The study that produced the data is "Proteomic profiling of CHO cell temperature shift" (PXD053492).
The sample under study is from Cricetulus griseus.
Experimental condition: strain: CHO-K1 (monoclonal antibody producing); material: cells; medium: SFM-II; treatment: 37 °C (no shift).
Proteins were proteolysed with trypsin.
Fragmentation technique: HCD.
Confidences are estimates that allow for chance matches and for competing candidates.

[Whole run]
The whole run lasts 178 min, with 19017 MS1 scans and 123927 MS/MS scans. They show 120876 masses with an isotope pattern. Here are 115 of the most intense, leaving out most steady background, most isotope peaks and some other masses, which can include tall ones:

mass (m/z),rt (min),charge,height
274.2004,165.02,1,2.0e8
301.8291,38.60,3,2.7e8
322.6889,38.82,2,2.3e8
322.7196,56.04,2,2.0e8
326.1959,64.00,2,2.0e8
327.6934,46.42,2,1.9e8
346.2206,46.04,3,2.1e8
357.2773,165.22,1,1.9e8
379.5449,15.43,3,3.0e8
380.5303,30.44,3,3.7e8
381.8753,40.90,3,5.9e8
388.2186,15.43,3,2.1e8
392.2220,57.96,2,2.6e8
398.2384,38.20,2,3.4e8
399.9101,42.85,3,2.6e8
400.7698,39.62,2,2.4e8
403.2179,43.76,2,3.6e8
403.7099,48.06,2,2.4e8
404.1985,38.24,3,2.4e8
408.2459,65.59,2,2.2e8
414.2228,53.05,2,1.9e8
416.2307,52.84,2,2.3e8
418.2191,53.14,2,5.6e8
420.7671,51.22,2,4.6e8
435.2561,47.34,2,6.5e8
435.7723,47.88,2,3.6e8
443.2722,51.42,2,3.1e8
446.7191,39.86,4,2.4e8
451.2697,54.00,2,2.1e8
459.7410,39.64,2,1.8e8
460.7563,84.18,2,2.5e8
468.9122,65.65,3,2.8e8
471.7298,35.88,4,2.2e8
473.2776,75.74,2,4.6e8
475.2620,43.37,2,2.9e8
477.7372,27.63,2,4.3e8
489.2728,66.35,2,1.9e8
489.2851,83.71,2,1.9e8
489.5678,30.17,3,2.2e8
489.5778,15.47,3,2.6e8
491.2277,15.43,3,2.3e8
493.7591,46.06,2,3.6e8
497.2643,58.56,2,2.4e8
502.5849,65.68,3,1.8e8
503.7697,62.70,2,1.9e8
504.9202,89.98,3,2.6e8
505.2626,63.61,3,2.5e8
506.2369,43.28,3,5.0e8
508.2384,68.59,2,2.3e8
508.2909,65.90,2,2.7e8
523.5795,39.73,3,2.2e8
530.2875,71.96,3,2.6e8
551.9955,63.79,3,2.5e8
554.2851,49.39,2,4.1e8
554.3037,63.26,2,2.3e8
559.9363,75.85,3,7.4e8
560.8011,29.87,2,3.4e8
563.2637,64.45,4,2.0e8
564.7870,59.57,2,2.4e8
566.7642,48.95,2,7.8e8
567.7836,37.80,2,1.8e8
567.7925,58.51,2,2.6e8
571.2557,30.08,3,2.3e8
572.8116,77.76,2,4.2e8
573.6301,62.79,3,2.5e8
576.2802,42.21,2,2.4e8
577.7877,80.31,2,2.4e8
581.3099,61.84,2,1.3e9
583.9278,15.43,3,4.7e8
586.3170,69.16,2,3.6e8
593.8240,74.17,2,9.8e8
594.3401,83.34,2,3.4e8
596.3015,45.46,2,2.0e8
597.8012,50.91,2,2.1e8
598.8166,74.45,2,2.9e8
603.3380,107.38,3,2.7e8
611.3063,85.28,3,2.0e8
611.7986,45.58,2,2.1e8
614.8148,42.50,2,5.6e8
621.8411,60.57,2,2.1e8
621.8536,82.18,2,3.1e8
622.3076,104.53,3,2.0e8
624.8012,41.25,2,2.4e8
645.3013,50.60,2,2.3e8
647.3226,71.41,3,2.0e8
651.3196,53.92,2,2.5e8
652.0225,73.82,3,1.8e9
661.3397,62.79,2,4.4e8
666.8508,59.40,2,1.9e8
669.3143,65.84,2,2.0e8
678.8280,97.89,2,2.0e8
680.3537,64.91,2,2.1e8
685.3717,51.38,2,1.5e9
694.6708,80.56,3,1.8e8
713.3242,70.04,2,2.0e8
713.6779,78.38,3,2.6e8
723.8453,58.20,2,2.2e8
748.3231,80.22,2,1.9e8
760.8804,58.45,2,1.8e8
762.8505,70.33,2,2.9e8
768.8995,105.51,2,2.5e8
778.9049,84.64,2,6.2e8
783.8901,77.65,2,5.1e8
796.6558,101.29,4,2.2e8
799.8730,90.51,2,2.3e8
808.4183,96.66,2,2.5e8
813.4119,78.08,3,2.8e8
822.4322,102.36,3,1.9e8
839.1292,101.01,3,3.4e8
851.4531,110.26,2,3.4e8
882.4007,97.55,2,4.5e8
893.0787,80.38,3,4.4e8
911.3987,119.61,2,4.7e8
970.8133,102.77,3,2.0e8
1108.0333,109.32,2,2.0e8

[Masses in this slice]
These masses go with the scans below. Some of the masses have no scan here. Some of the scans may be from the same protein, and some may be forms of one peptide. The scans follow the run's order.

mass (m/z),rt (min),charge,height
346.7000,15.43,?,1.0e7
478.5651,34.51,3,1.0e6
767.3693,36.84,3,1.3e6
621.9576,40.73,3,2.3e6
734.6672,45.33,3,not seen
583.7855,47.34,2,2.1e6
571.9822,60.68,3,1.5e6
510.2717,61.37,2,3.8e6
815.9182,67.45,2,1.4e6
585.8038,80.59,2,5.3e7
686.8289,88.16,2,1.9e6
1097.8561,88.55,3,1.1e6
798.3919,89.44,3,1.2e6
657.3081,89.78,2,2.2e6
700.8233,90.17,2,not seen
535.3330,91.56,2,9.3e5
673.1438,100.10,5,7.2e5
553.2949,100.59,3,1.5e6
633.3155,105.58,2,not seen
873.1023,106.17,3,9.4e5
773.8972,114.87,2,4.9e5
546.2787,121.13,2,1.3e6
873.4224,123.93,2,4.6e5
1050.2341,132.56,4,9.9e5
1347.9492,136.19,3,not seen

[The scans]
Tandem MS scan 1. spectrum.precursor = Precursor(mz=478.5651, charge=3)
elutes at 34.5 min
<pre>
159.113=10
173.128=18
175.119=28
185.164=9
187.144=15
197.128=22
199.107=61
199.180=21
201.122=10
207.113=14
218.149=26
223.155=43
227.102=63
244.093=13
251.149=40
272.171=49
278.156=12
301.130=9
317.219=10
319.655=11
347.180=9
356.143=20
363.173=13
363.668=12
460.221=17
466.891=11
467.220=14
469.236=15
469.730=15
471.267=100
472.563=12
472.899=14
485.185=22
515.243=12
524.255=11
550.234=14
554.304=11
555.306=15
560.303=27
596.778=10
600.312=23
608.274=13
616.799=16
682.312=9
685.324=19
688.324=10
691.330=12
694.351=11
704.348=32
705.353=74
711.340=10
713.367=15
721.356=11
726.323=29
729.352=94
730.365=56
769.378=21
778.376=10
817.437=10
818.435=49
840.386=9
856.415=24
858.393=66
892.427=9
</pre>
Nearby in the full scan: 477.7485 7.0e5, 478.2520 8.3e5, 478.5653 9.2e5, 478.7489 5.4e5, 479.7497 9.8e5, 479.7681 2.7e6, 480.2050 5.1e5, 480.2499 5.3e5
Suggested sequence: QLYHNSMNEVAK (very high)
Source protein: Golgin subfamily B member 1 isoform X11 (Golgb1, A0A9J7JGC2)
Ion assignments:
726.323 → b6-NH3
560.303 → y5
218.149 → y2
472.899 → precursor-H2O+++ iso1
550.234 → b9-H2O++
363.173 → b6-H2O++
472.563 → precursor-H2O+++
515.243 → y9++
363.668 → b6-NH3++
319.655 → b5-H2O++
778.376 → y7
596.778 → y10++
317.219 → y3
159.113 → y3++
201.122 → y2-NH3
892.427 → y8

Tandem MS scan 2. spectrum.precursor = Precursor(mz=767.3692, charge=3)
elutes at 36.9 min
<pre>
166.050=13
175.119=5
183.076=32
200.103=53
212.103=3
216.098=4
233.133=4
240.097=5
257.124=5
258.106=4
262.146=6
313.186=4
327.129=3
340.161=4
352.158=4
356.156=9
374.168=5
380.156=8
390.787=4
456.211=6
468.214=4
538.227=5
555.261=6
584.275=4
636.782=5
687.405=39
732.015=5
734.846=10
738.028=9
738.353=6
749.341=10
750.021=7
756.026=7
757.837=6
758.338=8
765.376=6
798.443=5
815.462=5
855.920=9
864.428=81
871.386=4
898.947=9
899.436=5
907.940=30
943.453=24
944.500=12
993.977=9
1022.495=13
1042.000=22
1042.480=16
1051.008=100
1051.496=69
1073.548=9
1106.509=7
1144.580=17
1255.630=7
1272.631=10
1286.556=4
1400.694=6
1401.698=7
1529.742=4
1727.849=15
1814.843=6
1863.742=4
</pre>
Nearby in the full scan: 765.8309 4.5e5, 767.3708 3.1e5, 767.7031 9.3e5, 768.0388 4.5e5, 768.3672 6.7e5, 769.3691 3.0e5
Suggested sequence: AQGGTASPTEQQAEEQPSKLDK (very high)
Source protein: Golgin subfamily B member 1 isoform X11 (Golgb1, A0A9J7JGC2)
Ion assignments:
1051.008 → y20++
864.428 → y15++
200.103 → b2
687.405 → y6
183.076 → b2-NH3
907.940 → y16++
943.453 → y17++
1042.000 → y20-H2O++
1144.580 → y10
1042.480 → y20-NH3++
1727.849 → y15
1022.495 → y19++
944.500 → y8
1272.631 → y11
1073.548 → y9
993.977 → y18++
855.920 → y15-NH3++
898.947 → y16-H2O++
1255.630 → y11-NH3
1401.698 → y12 iso1
1106.509 → y21-NH3++
1814.843 → y16
555.261 → b7-H2O
1400.694 → y12
765.376 → y13++
456.211 → int. PTEQ
257.124 → b3
815.462 → y7
240.097 → b3-NH3
899.436 → y16-NH3++
798.443 → y7-NH3
313.186 → int. PSK
216.098 → int. GGT
258.106 → int. EQ
468.214 → b6-H2O
1529.742 → y13

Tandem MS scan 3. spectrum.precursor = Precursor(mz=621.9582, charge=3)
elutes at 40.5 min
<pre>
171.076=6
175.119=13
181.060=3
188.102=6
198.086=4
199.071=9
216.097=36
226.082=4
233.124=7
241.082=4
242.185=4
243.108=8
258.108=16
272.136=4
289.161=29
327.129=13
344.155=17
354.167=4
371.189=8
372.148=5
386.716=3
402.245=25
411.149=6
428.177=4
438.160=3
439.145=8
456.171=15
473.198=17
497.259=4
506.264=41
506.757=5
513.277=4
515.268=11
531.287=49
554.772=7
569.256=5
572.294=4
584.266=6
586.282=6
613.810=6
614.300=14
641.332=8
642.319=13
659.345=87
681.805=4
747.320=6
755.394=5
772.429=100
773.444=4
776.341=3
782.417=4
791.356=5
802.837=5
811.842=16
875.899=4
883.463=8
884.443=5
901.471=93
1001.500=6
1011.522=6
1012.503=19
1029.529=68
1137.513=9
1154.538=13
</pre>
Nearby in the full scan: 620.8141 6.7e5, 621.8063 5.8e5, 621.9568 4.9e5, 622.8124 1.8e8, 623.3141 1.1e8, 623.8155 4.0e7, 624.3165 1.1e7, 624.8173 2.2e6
Suggested sequence: LKEMAEEEKDDLEER (high)
Source protein: Golgin subfamily B member 1 isoform X11 (Golgb1, A0A9J7JGC2)
Ion assignments:
811.842 → y13++
175.119 → y1
584.266 → y14+++
747.320 → y12++
802.837 → y13-H2O++
242.185 → b2
875.899 → y14++
681.805 → y11++
776.341 → y6

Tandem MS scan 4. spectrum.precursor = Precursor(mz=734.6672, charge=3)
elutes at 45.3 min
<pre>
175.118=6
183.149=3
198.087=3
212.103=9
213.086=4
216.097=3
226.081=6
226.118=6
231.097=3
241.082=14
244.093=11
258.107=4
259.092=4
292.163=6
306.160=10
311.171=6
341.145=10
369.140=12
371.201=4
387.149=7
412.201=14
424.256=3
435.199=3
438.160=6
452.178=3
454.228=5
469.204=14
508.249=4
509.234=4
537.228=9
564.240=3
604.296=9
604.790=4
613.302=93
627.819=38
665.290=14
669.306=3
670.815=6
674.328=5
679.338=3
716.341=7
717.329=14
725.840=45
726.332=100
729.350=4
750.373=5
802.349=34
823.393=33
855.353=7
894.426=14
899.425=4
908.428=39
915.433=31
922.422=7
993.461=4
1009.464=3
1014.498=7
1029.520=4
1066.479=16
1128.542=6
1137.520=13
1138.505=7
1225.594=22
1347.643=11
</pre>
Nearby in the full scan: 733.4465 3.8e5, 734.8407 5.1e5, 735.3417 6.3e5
Suggested sequence: EEQPGADQPLAGDAPPEEHSK (very high)
Source protein: Synapse-associated protein 1 (Syap1, A0A8C2QJZ0)
Ion assignments:
726.332 → y6
908.428 → y18++
823.393 → y7
1066.479 → y10
241.082 → b2-H2O
894.426 → y8
469.204 → int. PGADQ
412.201 → y7++
1137.520 → y11
369.140 → b3-H2O
1347.643 → y13
855.353 → b8
387.149 → b3
226.118 → int. PGA
674.328 → y13++
454.228 → int. DQPL
729.350 → y14-H2O++
371.201 → y3
259.092 → b2
899.425 → y18-H2O++
231.097 → a2
1009.464 → y9
Further peaks fit a co-eluting peptide: QDPNVLHTEEMR, 2+, precursor 734.84. Ions: y1 175.118, b2 244.093, y2 306.160, b3 341.145, y3 435.199, y4 564.240, y5 665.290, y6 802.349, y7 915.433, y8 1014.498, y9 1128.542, y10 1225.594

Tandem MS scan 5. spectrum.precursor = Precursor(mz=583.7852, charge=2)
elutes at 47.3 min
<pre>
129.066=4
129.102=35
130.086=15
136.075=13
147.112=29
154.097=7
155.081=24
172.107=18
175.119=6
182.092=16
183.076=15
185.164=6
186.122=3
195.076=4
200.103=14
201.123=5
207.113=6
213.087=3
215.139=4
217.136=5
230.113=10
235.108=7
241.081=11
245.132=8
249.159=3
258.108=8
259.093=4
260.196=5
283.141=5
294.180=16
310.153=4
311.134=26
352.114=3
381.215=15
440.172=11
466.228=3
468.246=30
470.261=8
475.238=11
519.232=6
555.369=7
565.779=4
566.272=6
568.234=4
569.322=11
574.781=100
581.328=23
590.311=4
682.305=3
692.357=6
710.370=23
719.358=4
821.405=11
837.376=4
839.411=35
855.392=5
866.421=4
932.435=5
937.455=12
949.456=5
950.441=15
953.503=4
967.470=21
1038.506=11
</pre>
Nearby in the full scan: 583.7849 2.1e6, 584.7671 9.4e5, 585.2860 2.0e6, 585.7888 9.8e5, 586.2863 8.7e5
Suggested sequence: QAQEELSSFK (very high)
Source protein: Golgin subfamily B member 1 isoform X11 (Golgb1, A0A9J7JGC2)
Ion assignments:
574.781 → precursor-H2O++
129.102 → y1-H2O
839.411 → y7
468.246 → y4
147.112 → y1
311.134 → b3-NH3
710.370 → y6
581.328 → y5
967.470 → y8
172.107 → a2
294.180 → y2
182.092 → b2-H2O
130.086 → y1-NH3
950.441 → y8-NH3
183.076 → b2-NH3
381.215 → y3
200.103 → b2
821.405 → y7-H2O
1038.506 → y9
241.081 → int. EE-H2O
475.238 → y8-H2O++
440.172 → b4-NH3
230.113 → int. QE-CO
258.108 → int. QE
235.108 → int. SF
692.357 → y6-H2O
207.113 → int. SF-CO
201.123 → int. LS
949.456 → y8-H2O
259.093 → int. EE
568.234 → b5-H2O
310.153 → b3-H2O
682.305 → b6-NH3

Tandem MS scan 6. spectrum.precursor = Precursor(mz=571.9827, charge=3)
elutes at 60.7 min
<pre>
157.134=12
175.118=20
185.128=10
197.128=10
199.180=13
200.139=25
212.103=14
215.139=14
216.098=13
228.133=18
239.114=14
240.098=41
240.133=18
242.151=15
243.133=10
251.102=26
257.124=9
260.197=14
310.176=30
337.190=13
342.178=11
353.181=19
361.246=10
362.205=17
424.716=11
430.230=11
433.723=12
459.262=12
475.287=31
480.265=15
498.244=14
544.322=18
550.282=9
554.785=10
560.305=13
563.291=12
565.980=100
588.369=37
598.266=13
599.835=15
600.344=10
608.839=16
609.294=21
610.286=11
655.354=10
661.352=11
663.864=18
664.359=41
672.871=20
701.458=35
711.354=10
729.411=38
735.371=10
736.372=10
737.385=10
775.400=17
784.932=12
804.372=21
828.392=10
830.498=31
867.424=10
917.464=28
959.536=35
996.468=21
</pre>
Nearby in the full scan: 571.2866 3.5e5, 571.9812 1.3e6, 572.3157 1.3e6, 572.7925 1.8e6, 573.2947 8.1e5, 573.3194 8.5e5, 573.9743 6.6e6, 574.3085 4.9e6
Suggested sequence: QQLQEKEELINTLK (very high)
Source protein: Golgin subfamily B member 1 isoform X11 (Golgb1, A0A9J7JGC2)
Ion assignments:
565.980 → precursor-H2O+++
664.359 → y11-NH3++
240.098 → b2-NH3
729.411 → y12++
588.369 → y5
701.458 → y6
959.536 → y8
475.287 → y4
830.498 → y7
200.139 → int. IN-CO
996.468 → b8-NH3
609.294 → b5-H2O
672.871 → y11++
353.181 → b3-NH3
228.133 → int. IN
663.864 → y11-H2O++
544.322 → y9++
775.400 → b13-H2O++
608.839 → y10++
242.151 → int. QL
480.265 → y8++
599.835 → y10-H2O++
239.114 → b2-H2O
498.244 → b8-H2O++
260.197 → y2
215.139 → int. TL
216.098 → int. NT
784.932 → y13-NH3++
433.723 → b7-H2O++
610.286 → b5-NH3
197.128 → int. TL-H2O
737.385 → b6-H2O
867.424 → b7-NH3
554.785 → b9-H2O++
243.133 → int. EL
361.246 → y3
257.124 → b2

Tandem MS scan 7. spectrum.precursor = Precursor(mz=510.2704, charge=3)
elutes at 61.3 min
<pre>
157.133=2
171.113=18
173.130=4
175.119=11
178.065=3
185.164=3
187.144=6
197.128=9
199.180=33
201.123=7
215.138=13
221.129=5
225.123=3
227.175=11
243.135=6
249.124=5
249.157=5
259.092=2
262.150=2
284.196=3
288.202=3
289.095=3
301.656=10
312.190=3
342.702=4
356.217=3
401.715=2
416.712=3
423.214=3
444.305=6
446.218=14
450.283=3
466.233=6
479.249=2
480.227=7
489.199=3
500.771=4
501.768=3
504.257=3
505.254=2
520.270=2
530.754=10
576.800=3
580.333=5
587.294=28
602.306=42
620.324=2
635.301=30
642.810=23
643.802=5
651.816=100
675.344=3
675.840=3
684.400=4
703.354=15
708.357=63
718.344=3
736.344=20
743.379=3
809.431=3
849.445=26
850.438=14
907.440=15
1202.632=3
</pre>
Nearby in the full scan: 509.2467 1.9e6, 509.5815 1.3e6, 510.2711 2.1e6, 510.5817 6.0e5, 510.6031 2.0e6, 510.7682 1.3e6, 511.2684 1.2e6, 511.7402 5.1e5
Suggested sequence: ILELEEENDRLR (very high)
Source protein: Golgin subfamily B member 1 isoform X11 (Golgb1, A0A9J7JGC2)
Ion assignments:
651.816 → y10++
708.357 → y11++
199.180 → a2
587.294 → y9++
642.810 → y10-H2O++
215.138 → int. LE-CO
227.175 → b2
175.119 → y1
530.754 → y8++
444.305 → y3
243.135 → int. LE
466.233 → y7++
580.333 → b5-H2O
225.123 → int. LE-H2O
356.217 → b3
288.202 → y2
401.715 → y6++
259.092 → int. EE

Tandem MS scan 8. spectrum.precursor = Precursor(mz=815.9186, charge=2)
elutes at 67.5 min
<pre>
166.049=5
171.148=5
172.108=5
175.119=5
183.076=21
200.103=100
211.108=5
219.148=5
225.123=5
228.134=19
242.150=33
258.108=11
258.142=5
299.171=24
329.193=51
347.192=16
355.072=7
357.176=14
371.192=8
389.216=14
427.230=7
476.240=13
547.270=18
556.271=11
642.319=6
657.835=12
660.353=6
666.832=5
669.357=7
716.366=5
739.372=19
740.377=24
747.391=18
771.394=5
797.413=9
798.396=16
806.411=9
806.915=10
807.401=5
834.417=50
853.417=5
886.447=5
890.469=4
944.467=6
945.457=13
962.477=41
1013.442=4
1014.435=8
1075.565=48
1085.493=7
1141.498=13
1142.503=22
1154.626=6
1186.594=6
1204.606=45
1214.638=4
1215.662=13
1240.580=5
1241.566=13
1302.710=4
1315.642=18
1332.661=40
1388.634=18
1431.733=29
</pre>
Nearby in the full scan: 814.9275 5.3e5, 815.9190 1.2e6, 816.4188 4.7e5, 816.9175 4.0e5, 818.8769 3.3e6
Suggested sequence: AQVQELQSSLAEAEK (very high)
Source protein: Golgin subfamily B member 1 isoform X11 (Golgb1, A0A9J7JGC2)
Ion assignments:
200.103 → b2
834.417 → y8
1075.565 → y10
1204.606 → y11
962.477 → y9
1332.661 → y12
1431.733 → y13
299.171 → b3
183.076 → b2-NH3
228.134 → int. QV
747.391 → y7
547.270 → y5
1315.642 → y12-NH3
347.192 → y3
357.176 → int. VQE
476.240 → y4
945.457 → y9-NH3
657.835 → y12-H2O++
556.271 → b5
258.108 → int. QE
806.915 → precursor-H2O++
797.413 → b7
371.192 → int. QEL
669.357 → b6
427.230 → b4
1186.594 → y11-H2O
660.353 → y6
944.467 → y9-H2O
807.401 → precursor-NH3++
771.394 → y14-H2O++
716.366 → y13++
172.108 → a2
666.832 → y12++
258.142 → y2-H2O
Further peaks fit a co-eluting peptide: IQFVGAC[+57.0215]NPPTDPGR, 2+, precursor 814.89. Ions: y1 175.119, b2 242.150, y3 329.193, b3 389.216, y6 642.319, y7 739.372, y8 853.417, y9 1013.442, y11 1141.498, y12 1240.580

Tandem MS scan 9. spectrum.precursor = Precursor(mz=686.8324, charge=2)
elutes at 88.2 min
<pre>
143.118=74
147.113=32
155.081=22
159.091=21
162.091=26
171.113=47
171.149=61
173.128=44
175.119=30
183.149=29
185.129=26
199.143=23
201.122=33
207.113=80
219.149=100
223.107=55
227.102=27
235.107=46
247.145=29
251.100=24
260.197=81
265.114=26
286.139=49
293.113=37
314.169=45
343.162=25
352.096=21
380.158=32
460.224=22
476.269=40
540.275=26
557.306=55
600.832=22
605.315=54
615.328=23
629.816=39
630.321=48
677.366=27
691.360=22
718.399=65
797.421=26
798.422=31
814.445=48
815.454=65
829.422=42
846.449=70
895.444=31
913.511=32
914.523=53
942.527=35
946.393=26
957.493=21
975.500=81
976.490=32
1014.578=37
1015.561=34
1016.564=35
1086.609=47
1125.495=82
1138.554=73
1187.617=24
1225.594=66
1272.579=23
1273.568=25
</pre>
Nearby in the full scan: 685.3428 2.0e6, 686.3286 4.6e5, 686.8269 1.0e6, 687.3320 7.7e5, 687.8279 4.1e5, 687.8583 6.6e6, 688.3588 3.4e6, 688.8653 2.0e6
Suggested sequence: FSYEQLETDLK (very high)
Source protein: Golgin subfamily B member 1 isoform X11 (Golgb1, A0A9J7JGC2)
Ion assignments:
260.197 → y2
975.500 → y8
207.113 → a2
1138.554 → y9
846.449 → y7
1225.594 → y10
718.399 → y6
605.315 → y5
235.107 → b2
829.422 → y7-NH3
476.269 → y4
147.113 → y1
380.158 → b3-H2O
957.493 → y8-H2O

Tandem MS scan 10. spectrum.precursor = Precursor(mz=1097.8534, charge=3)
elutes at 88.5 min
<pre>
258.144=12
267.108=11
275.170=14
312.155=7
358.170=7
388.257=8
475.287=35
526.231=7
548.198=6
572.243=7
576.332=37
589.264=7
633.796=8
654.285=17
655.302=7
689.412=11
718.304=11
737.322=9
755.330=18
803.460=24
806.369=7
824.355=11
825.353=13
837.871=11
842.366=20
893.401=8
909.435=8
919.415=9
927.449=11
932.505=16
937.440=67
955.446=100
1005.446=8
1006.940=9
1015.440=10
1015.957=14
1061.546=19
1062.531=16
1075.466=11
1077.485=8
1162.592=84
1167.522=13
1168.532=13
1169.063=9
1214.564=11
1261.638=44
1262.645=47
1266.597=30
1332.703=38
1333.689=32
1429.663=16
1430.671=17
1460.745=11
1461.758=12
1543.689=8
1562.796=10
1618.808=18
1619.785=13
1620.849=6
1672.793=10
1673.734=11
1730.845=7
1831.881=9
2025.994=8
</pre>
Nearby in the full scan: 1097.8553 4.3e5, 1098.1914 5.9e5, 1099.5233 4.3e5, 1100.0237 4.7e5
Suggested sequence: HETASQTSLPDVYNEGTQ[+0.9840]AVTEENITSLQK (moderate); or HETASQTSLPDVYN[+0.9840]EGTQAVTEENITSLQK (very low)
Source protein: Golgin subfamily B member 1 isoform X11 (Golgb1, A0A9J7JGC2), if the peptide is right
Ion assignments under the best match:
955.446 → b9
1162.592 → y10
937.440 → b9-H2O
1332.703 → y12
576.332 → y5
475.287 → y4
1266.597 → b12
803.460 → y7
842.366 → b8
1061.546 → y9
755.330 → b7
1430.671 → b13 iso1
654.285 → b6
932.505 → y8
1429.663 → b13
1015.957 → b19++
275.170 → y2
1619.785 → y15
1168.532 → b11 iso1
1167.522 → b11
825.353 → b8-NH3
1461.758 → y13
258.144 → y2-NH3
927.449 → a9
824.355 → b8-H2O
689.412 → y6
718.304 → int. PDVYNE
267.108 → b2
1562.796 → y14
737.322 → b7-H2O
1169.063 → y21++
1006.940 → b19-H2O++
388.257 → y3
633.796 → b12++
2025.994 → y18
1543.689 → b14
1730.845 → y16-H2O
589.264 → int. PDVYN
312.155 → int. PDV
526.231 → b5

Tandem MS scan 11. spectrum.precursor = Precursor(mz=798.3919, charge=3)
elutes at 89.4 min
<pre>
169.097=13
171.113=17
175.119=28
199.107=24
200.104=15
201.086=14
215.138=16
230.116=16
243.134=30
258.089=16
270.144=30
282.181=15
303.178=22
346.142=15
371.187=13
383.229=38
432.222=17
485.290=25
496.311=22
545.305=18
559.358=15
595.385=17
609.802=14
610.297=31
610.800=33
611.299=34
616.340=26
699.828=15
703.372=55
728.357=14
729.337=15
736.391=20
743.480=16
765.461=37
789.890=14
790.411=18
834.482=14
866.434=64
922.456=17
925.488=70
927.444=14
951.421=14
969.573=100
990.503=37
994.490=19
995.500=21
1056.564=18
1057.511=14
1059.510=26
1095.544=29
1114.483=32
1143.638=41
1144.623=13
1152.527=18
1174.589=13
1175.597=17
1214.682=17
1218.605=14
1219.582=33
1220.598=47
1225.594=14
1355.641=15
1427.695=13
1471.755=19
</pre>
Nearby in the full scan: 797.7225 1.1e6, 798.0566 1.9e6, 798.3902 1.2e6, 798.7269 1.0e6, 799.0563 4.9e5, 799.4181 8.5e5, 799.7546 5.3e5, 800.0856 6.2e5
Suggested sequence: LEQASQAQAELETQYSALEQR (very high)
Source protein: Golgin subfamily B member 1 isoform X11 (Golgb1, A0A9J7JGC2)
Ion assignments:
866.434 → y7
703.372 → y6
243.134 → b2
1095.544 → y9
175.119 → y1
616.340 → y5
303.178 → y2
995.500 → y8 iso1
994.490 → y8
545.305 → y4
432.222 → y3
215.138 → a2
927.444 → b9
728.357 → b7
371.187 → b3

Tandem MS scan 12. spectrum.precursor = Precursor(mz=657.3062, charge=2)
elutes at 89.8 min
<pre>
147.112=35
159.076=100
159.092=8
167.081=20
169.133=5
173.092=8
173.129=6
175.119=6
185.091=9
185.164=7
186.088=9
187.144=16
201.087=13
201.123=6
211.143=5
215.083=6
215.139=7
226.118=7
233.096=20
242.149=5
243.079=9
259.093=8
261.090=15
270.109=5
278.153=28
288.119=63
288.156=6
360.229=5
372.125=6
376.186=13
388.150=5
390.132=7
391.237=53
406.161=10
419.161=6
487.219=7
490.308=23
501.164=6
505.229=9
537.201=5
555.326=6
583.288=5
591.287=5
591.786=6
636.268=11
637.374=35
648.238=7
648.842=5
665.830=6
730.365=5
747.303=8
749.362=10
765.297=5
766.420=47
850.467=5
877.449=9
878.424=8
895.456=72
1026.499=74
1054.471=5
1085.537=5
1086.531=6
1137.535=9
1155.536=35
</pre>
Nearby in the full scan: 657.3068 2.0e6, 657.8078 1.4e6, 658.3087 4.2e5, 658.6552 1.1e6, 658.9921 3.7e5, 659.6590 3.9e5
Suggested sequence: SAEMEEFVLMK (very high)
Source protein: Golgin subfamily B member 1 isoform X11 (Golgb1, A0A9J7JGC2)
Ion assignments:
159.076 → b2
1026.499 → y8
895.456 → y7
288.119 → b3
391.237 → y3
766.420 → y6
147.112 → y1
1155.536 → y9
637.374 → y5
278.153 → y2
490.308 → y4
233.096 → int. EM-CO
261.090 → int. EM
201.087 → int. AE
376.186 → int. EFV
406.161 → int. EEF
243.079 → int. EM-H2O
1137.535 → y9-H2O
877.449 → y7-H2O
505.229 → int. EEFV
878.424 → y7-NH3
259.093 → int. EE
173.092 → int. AE-CO
390.132 → int. EME
372.125 → int. EME-H2O
419.161 → b4
270.109 → b3-H2O
360.229 → int. FVL
388.150 → int. EEF-H2O
537.201 → int. MEEF

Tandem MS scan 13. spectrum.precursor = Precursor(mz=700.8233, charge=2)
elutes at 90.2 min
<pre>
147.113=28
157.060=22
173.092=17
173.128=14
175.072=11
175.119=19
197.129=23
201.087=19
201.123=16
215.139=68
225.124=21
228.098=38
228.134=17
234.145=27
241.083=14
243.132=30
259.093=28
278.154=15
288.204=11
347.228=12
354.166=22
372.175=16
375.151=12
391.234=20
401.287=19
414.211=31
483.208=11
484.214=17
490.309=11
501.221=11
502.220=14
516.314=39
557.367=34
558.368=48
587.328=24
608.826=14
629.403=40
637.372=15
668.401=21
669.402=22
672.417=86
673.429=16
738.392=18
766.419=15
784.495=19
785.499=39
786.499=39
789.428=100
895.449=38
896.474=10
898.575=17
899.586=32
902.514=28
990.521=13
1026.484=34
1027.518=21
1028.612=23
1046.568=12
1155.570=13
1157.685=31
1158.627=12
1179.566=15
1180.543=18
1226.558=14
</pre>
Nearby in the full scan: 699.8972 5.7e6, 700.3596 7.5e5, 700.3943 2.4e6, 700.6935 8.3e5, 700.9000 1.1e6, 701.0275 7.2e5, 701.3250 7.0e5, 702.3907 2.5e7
Compared with scan 12, the neutral mass is about 87.03 Da heavier. Shared peaks include that scan's y1, y2, y3, y4, y5, y6, y7 and y8. Moved by the same mass: that scan's b3 to 375.151 (b4 here).
Suggested sequence: SSAEMEEFVLMK (very high)
Source protein: Golgin subfamily B member 1 isoform X11 (Golgb1, A0A9J7JGC2)
Ion assignments:
228.098 → b3-H2O
895.449 → y7
1026.484 → y8
147.113 → y1
157.060 → b2-H2O
391.234 → y3
278.154 → y2
637.372 → y5
766.419 → y6
1226.558 → y10
375.151 → b4
175.072 → b2
490.309 → y4

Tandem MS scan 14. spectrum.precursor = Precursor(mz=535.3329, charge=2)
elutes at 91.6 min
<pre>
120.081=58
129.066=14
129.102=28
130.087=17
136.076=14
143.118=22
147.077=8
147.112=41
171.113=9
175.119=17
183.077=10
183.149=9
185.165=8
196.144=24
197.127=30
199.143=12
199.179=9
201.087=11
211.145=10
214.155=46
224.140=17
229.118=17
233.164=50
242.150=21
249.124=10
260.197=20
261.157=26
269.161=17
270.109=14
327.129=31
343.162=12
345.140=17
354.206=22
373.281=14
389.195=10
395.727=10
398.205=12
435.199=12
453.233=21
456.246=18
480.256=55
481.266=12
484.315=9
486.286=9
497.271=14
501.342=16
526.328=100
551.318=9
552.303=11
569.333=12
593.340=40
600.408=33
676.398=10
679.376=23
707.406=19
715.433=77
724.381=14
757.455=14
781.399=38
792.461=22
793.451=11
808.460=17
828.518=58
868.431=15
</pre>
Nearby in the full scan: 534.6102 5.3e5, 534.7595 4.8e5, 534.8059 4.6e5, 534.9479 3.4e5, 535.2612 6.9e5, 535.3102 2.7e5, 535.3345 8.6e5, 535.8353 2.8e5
Suggested sequence: QLLDVQLLK (very high)
Source protein: Golgin subfamily B member 1 isoform X11 (Golgb1, A0A9J7JGC2)
Ion assignments:
526.328 → precursor-H2O++
715.433 → y6
828.518 → y7
214.155 → a2
147.112 → y1
600.408 → y5
129.102 → y1-H2O
679.376 → b6-H2O
792.461 → b7-H2O
242.150 → b2
453.233 → b4-NH3
260.197 → y2
456.246 → int. LDVQ
224.140 → b2-H2O
130.087 → y1-NH3
229.118 → int. LD
501.342 → y4
373.281 → y3
343.162 → int. DVQ
569.333 → b5
793.451 → b7-NH3
552.303 → b5-NH3
484.315 → y4-NH3
551.318 → b5-H2O

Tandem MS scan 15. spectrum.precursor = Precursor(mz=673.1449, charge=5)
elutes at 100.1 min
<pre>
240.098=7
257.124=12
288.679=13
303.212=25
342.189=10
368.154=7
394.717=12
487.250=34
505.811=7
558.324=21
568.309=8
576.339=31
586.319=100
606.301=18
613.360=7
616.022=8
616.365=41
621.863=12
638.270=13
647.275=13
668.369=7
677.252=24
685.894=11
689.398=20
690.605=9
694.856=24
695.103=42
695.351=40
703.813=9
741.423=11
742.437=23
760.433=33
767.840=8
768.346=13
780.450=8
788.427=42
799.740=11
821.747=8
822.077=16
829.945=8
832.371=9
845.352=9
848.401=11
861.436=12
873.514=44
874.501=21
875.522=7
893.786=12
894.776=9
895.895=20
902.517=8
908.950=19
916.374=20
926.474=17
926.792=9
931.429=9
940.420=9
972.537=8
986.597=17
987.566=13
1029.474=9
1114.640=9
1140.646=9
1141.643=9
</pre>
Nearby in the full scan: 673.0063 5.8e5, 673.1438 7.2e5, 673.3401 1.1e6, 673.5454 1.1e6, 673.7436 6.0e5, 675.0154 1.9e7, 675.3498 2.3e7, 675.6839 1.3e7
Suggested sequence: KSEAAVPPWVDSHDEETIQQQILALSADKR (high)
Source protein: Synapse-associated protein 1 (Syap1, A0A8C2QJZ0)
Ion assignments:
586.319 → b6
873.514 → y8
487.250 → b5
760.433 → y7
303.212 → y2
742.437 → y13++
558.324 → a6
689.398 → y6
986.597 → y9
861.436 → y22+++
621.863 → y11++
893.786 → y23+++
685.894 → y12++
342.189 → b7++
1114.640 → y10
931.429 → b17-NH3++
568.309 → b6-H2O
613.360 → y11-NH3++

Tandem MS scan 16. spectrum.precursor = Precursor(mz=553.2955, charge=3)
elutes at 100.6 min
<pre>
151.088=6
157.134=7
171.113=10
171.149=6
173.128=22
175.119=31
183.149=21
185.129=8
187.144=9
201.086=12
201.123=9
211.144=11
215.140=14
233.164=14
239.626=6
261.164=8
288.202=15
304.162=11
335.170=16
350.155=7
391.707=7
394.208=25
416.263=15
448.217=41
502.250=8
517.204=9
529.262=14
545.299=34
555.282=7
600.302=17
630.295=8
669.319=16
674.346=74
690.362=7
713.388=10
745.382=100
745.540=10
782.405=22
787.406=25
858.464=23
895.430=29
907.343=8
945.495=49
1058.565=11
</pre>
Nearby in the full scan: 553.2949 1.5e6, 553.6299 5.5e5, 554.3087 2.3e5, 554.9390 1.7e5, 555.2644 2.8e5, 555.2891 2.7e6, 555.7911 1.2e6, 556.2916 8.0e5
Suggested sequence: LTAENALSLAEEQIR (very high)
Source protein: Golgin subfamily B member 1 isoform X11 (Golgb1, A0A9J7JGC2)
Ion assignments:
745.382 → y6
674.346 → y5
945.495 → y8
545.299 → y4
175.119 → y1
858.464 → y7
173.128 → int. LS-CO
782.405 → b8-H2O
600.302 → b6
416.263 → y3
288.202 → y2
529.262 → b5
215.140 → b2
201.086 → int. AE
1058.565 → y9
713.388 → b7
201.123 → int. LS
187.144 → a2
185.129 → int. AL
157.134 → int. AL-CO

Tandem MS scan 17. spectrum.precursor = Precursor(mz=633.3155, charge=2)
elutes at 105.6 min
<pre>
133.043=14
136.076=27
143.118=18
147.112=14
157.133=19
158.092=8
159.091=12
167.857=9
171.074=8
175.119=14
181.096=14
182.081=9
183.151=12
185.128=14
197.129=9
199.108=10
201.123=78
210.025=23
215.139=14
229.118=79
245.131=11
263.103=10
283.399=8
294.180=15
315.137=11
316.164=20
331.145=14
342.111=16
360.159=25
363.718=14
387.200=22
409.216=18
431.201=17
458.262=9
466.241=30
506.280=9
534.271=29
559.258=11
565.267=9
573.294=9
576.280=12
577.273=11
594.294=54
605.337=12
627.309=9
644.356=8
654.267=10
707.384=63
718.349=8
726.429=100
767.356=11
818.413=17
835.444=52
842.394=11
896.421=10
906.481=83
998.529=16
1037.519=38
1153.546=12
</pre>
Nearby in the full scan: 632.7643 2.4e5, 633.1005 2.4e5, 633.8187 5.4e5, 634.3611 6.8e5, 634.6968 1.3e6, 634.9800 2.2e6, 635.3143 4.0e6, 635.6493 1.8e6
Suggested sequence: DLMAQIQSFGR (very high)
Source protein: Golgin subfamily B member 1 isoform X11 (Golgb1, A0A9J7JGC2)
Ion assignments:
906.481 → y8
229.118 → b2
201.123 → a2
707.384 → y6
594.294 → y5
835.444 → y7
1037.519 → y9
466.241 → y4
360.159 → b3
409.216 → y7-H2O++
818.413 → y7-NH3
175.119 → y1
331.145 → int. MAQ
577.273 → y5-NH3
245.131 → int. LM
559.258 → b5
158.092 → y1-NH3

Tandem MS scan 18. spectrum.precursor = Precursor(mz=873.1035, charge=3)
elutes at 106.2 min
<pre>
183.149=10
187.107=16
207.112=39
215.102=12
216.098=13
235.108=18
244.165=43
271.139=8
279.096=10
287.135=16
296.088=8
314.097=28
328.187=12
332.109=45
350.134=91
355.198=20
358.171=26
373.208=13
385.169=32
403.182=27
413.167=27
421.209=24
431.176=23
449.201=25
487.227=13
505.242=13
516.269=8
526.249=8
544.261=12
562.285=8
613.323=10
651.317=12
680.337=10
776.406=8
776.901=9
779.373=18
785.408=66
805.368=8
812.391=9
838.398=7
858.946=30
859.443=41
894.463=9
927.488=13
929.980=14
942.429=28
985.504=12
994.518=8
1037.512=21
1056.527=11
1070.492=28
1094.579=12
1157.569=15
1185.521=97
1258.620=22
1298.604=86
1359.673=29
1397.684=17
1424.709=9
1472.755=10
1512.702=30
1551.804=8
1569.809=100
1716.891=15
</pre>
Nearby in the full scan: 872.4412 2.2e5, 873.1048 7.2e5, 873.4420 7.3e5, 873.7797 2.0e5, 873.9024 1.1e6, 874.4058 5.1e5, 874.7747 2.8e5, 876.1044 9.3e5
Suggested sequence: ESDVLSQAAFPLTTTENSLSHLEK (very high)
Source protein: Golgin subfamily B member 1 isoform X11 (Golgb1, A0A9J7JGC2)
Ion assignments:
1569.809 → y14
785.408 → y14++
332.109 → b3
859.443 → y15++ iso1
858.946 → y15++
1359.673 → b13
314.097 → b3-H2O
413.167 → b4-H2O
403.182 → a4
358.171 → int. SQAA
431.176 → b4
1258.620 → b12
1037.512 → y19++
355.198 → y6-NH3++
287.135 → int. SQA
1716.891 → y15
1157.569 → y10
929.980 → y17++
927.488 → y8
985.504 → y18-NH3++
544.261 → b5
328.187 → int. DVL
1056.527 → y9
613.323 → y5
680.337 → y12++
1472.755 → y13
894.463 → y16++
776.901 → y14-NH3++
1551.804 → y14-H2O
516.269 → a5
776.406 → y14-H2O++
271.139 → int. QAA
526.249 → b5-H2O

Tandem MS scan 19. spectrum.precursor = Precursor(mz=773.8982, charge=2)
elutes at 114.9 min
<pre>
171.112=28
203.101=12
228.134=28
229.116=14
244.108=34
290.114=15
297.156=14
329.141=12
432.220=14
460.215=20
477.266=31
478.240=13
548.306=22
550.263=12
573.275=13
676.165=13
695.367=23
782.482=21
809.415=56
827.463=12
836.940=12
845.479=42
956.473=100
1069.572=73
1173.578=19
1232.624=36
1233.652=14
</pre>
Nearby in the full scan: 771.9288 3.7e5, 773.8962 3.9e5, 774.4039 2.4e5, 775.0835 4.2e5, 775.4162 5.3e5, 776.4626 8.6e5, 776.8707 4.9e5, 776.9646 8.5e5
Suggested sequence: GLGSYLFNFASAATK (very high)
Source protein: Synapse-associated protein 1 (Syap1, A0A8C2QJZ0)
Ion assignments:
956.473 → y9
1069.572 → y10
809.415 → y8
1232.624 → y11
477.266 → y5
228.134 → b3
171.112 → b2
695.367 → y7
548.306 → y6
460.215 → b5-H2O
297.156 → b4-H2O

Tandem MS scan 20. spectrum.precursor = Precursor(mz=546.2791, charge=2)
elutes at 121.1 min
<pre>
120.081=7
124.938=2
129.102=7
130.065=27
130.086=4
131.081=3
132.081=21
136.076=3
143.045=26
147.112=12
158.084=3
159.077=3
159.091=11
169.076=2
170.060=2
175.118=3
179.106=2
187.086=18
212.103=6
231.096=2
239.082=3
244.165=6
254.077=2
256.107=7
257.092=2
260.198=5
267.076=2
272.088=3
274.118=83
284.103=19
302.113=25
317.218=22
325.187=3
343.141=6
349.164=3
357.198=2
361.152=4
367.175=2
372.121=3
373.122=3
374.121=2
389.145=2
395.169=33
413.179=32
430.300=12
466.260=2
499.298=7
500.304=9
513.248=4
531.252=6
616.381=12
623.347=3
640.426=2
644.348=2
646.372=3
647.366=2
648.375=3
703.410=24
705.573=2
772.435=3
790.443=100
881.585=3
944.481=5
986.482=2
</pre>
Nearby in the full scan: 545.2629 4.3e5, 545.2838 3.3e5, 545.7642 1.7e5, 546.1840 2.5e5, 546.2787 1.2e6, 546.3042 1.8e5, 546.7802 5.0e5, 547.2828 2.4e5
Suggested sequence: DWSSWLGLK (very high)
Source protein: Synapse-associated protein 1 (Syap1, A0A8C2QJZ0)
Ion assignments:
790.443 → y7
274.118 → a2
302.113 → b2
703.410 → y6
317.218 → y3
284.103 → b2-H2O
430.300 → y4
147.112 → y1
616.381 → y5
159.091 → immonium W
129.102 → y1-H2O
260.198 → y2
130.086 → y1-NH3
361.152 → a3
772.435 → y7-H2O
389.145 → b3

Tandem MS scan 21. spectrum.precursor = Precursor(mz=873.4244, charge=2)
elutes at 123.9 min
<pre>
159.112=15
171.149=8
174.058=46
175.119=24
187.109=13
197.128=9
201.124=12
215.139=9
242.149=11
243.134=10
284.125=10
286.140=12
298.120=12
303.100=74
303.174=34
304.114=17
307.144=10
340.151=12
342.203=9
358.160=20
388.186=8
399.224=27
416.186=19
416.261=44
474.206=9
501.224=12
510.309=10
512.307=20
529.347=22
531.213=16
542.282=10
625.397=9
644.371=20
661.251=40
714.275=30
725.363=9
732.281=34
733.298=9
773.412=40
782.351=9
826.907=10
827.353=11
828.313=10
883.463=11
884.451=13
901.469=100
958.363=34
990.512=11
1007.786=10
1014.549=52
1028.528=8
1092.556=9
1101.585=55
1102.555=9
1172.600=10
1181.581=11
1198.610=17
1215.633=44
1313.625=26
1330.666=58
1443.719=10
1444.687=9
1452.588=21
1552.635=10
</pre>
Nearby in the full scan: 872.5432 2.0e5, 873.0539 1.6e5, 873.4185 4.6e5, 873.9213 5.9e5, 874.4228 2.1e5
Suggested sequence: [+42.0106]-MELDNSIQEDILQR (very high)
Source protein: Golgin subfamily B member 1 isoform X11 (Golgb1, A0A9J7JGC2)
Ion assignments:
901.469 → y7
303.100 → b2
1330.666 → y11
1101.585 → y9
1014.549 → y8
174.058 → b1
416.261 → y3
1215.633 → y10
773.412 → y6
732.281 → b6
303.174 → y2
714.275 → b6-H2O
1313.625 → y11-NH3
175.119 → y1
529.347 → y4
358.160 → int. ELD
644.371 → y5
416.186 → b3
1198.610 → y10-NH3
531.213 → b4
884.451 → y7-NH3
201.124 → int. SI
340.151 → int. ELD-H2O
827.353 → b7-H2O
242.149 → int. IQ
883.463 → y7-H2O
1443.719 → y12
243.134 → int. EL
342.203 → int. DIL
215.139 → int. EL-CO
388.186 → a3

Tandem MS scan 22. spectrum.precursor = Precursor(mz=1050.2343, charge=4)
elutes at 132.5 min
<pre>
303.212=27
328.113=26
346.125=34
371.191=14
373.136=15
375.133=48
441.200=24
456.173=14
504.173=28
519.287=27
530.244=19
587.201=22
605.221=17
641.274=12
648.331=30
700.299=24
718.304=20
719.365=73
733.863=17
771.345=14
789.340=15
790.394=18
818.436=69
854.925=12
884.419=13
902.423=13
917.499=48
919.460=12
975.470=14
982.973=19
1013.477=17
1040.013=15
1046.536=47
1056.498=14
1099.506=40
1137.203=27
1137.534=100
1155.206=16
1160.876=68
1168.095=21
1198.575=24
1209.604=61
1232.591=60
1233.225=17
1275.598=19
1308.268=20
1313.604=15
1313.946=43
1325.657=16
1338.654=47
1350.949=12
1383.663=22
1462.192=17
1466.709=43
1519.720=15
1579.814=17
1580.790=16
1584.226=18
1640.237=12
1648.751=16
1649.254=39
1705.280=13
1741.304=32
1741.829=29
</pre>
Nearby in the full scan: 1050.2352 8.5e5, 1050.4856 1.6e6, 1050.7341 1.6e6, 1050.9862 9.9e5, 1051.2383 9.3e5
Suggested sequence: MQDETIALEEDSADWEKELQQELQEYEVVAESEKR (very high)
Source protein: Synapse-associated protein 1 (Syap1, A0A8C2QJZ0)
Ion assignments:
1137.534 → y28+++ iso1
719.365 → y6
818.436 → y7
1160.876 → y29+++
1209.604 → y10
1232.591 → y20++
375.133 → b3
917.499 → y8
1046.536 → y9
1338.654 → y11
1313.946 → y33+++ iso1
1466.709 → y12
1099.506 → y27+++
1649.254 → y27++ iso1
346.125 → int. DET
648.331 → y5
504.173 → b4
1137.203 → y28+++
519.287 → y4
303.212 → y2
328.113 → int. DET-H2O
1198.575 → y30+++
700.299 → b6-H2O
587.201 → b5-H2O
1168.095 → y19++
718.304 → b6
982.973 → y16++
790.394 → y13++
1584.226 → y26++
1462.192 → y24++
733.863 → y12++
605.221 → b5
1579.814 → y13
1013.477 → y25+++
1648.751 → y27++
1325.657 → y21++
1313.604 → y33+++
1519.720 → y25++
789.340 → b7
373.136 → int. QDE
771.345 → b7-H2O
371.191 → int. ELQ
1056.498 → y26+++
1705.280 → y28++
902.423 → b8
884.419 → b8-H2O
1640.237 → y27-NH3++
854.925 → y14++

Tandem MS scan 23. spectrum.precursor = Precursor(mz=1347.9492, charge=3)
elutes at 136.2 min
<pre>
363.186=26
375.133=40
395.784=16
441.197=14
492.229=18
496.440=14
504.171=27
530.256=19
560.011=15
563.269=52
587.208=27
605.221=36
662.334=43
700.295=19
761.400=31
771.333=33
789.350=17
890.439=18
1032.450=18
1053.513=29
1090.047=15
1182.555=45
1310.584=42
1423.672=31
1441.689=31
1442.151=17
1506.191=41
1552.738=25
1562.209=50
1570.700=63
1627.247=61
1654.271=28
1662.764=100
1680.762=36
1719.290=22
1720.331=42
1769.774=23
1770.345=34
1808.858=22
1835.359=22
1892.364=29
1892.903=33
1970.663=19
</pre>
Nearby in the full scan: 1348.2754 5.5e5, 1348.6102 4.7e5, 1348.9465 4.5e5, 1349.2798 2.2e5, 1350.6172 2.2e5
Relative to scan 22, the neutral mass is about 156.08 Da lighter. The peaks in common include that scan's b3, b4, b5 and b7. Moved by the same mass, divided by the ion's charge: scan 22's y8 to 761.400 (y7 here), y9 to 890.439 (y8 here), y10 to 1053.513 (y9 here), y11 to 1182.555 (y10 here), y19++ to 1090.047 (y18++ here).
Suggested sequence: MQDETIALEEDSADWEKELQQELQEYEVVAESEK (very high)
Source protein: Synapse-associated protein 1 (Syap1, A0A8C2QJZ0)
Ion assignments:
1662.764 → y28++
1570.700 → y26++
1627.247 → y27++
563.269 → y5
1562.209 → y26-NH3++
1182.555 → y10
662.334 → y6
1506.191 → y25++
375.133 → b3
605.221 → b5
771.333 → b7-H2O
1423.672 → y12
761.400 → y7
1441.689 → y24++
1053.513 → y9
1654.271 → y28-NH3++
587.208 → b5-H2O
504.171 → b4
363.186 → y3
1552.738 → y13
1808.858 → y15
1719.290 → y29++
700.295 → b6-H2O
890.439 → y8
492.229 → y4
789.350 → b7
1090.047 → y18++

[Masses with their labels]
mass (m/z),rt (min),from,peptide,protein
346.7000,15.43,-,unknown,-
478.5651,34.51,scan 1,QLYHNSMNEVAK,Golgb1
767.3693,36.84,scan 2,AQGGTASPTEQQAEEQPSKLDK,Golgb1
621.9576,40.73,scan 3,LKEMAEEEKDDLEER,Golgb1
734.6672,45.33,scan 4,EEQPGADQPLAGDAPPEEHSK,Syap1
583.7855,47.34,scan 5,QAQEELSSFK,Golgb1
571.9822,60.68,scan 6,QQLQEKEELINTLK,Golgb1
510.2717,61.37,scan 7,ILELEEENDRLR,Golgb1
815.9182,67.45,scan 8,AQVQELQSSLAEAEK,Golgb1
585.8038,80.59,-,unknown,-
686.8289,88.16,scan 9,FSYEQLETDLK,Golgb1
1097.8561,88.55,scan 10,HETASQTSLPDVYNEGTQ[+0.9840]AVTEENITSLQK (uncertain),"Golgb1, if the peptide is right"
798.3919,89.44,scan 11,LEQASQAQAELETQYSALEQR,Golgb1
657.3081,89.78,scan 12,SAEMEEFVLMK,Golgb1
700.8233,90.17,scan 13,SSAEMEEFVLMK,Golgb1
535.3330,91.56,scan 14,QLLDVQLLK,Golgb1
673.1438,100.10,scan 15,KSEAAVPPWVDSHDEETIQQQILALSADKR,Syap1
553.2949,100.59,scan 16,LTAENALSLAEEQIR,Golgb1
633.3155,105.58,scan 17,DLMAQIQSFGR,Golgb1
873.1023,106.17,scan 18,ESDVLSQAAFPLTTTENSLSHLEK,Golgb1
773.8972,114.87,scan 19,GLGSYLFNFASAATK,Syap1
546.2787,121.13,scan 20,DWSSWLGLK,Syap1
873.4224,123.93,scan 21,[+42.0106]-MELDNSIQEDILQR,Golgb1
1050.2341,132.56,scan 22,MQDETIALEEDSADWEKELQQELQEYEVVAESEKR,Syap1
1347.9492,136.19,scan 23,MQDETIALEEDSADWEKELQQELQEYEVVAESEK,Syap1

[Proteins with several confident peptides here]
- Scans 1, 2, 3, 5, 6, 7, 8, 9, 11, 12, 13, 14, 16, 17, 18 and 21: 16 peptides of Golgin subfamily B member 1 isoform X11 (Golgb1, A0A9J7JGC2). These scans cover residues 35-48, 111-144, 478-491, 999-1019, 1397-1411, 2318-2329, 2535-2549, 2696-2705, 2922-2933, 2978-2988, 3177-3185, 3342-3352, 3394-3417 and 3771-3785 of its 3866 residues. Scan 10 may belong here too.
- Scans 4, 15, 19, 20, 22 and 23: 6 peptides of Synapse-associated protein 1 (Syap1, A0A8C2QJZ0). These scans cover residues 4-12, 21-41, 65-79, 128-157 and 310-344 of its 360 residues.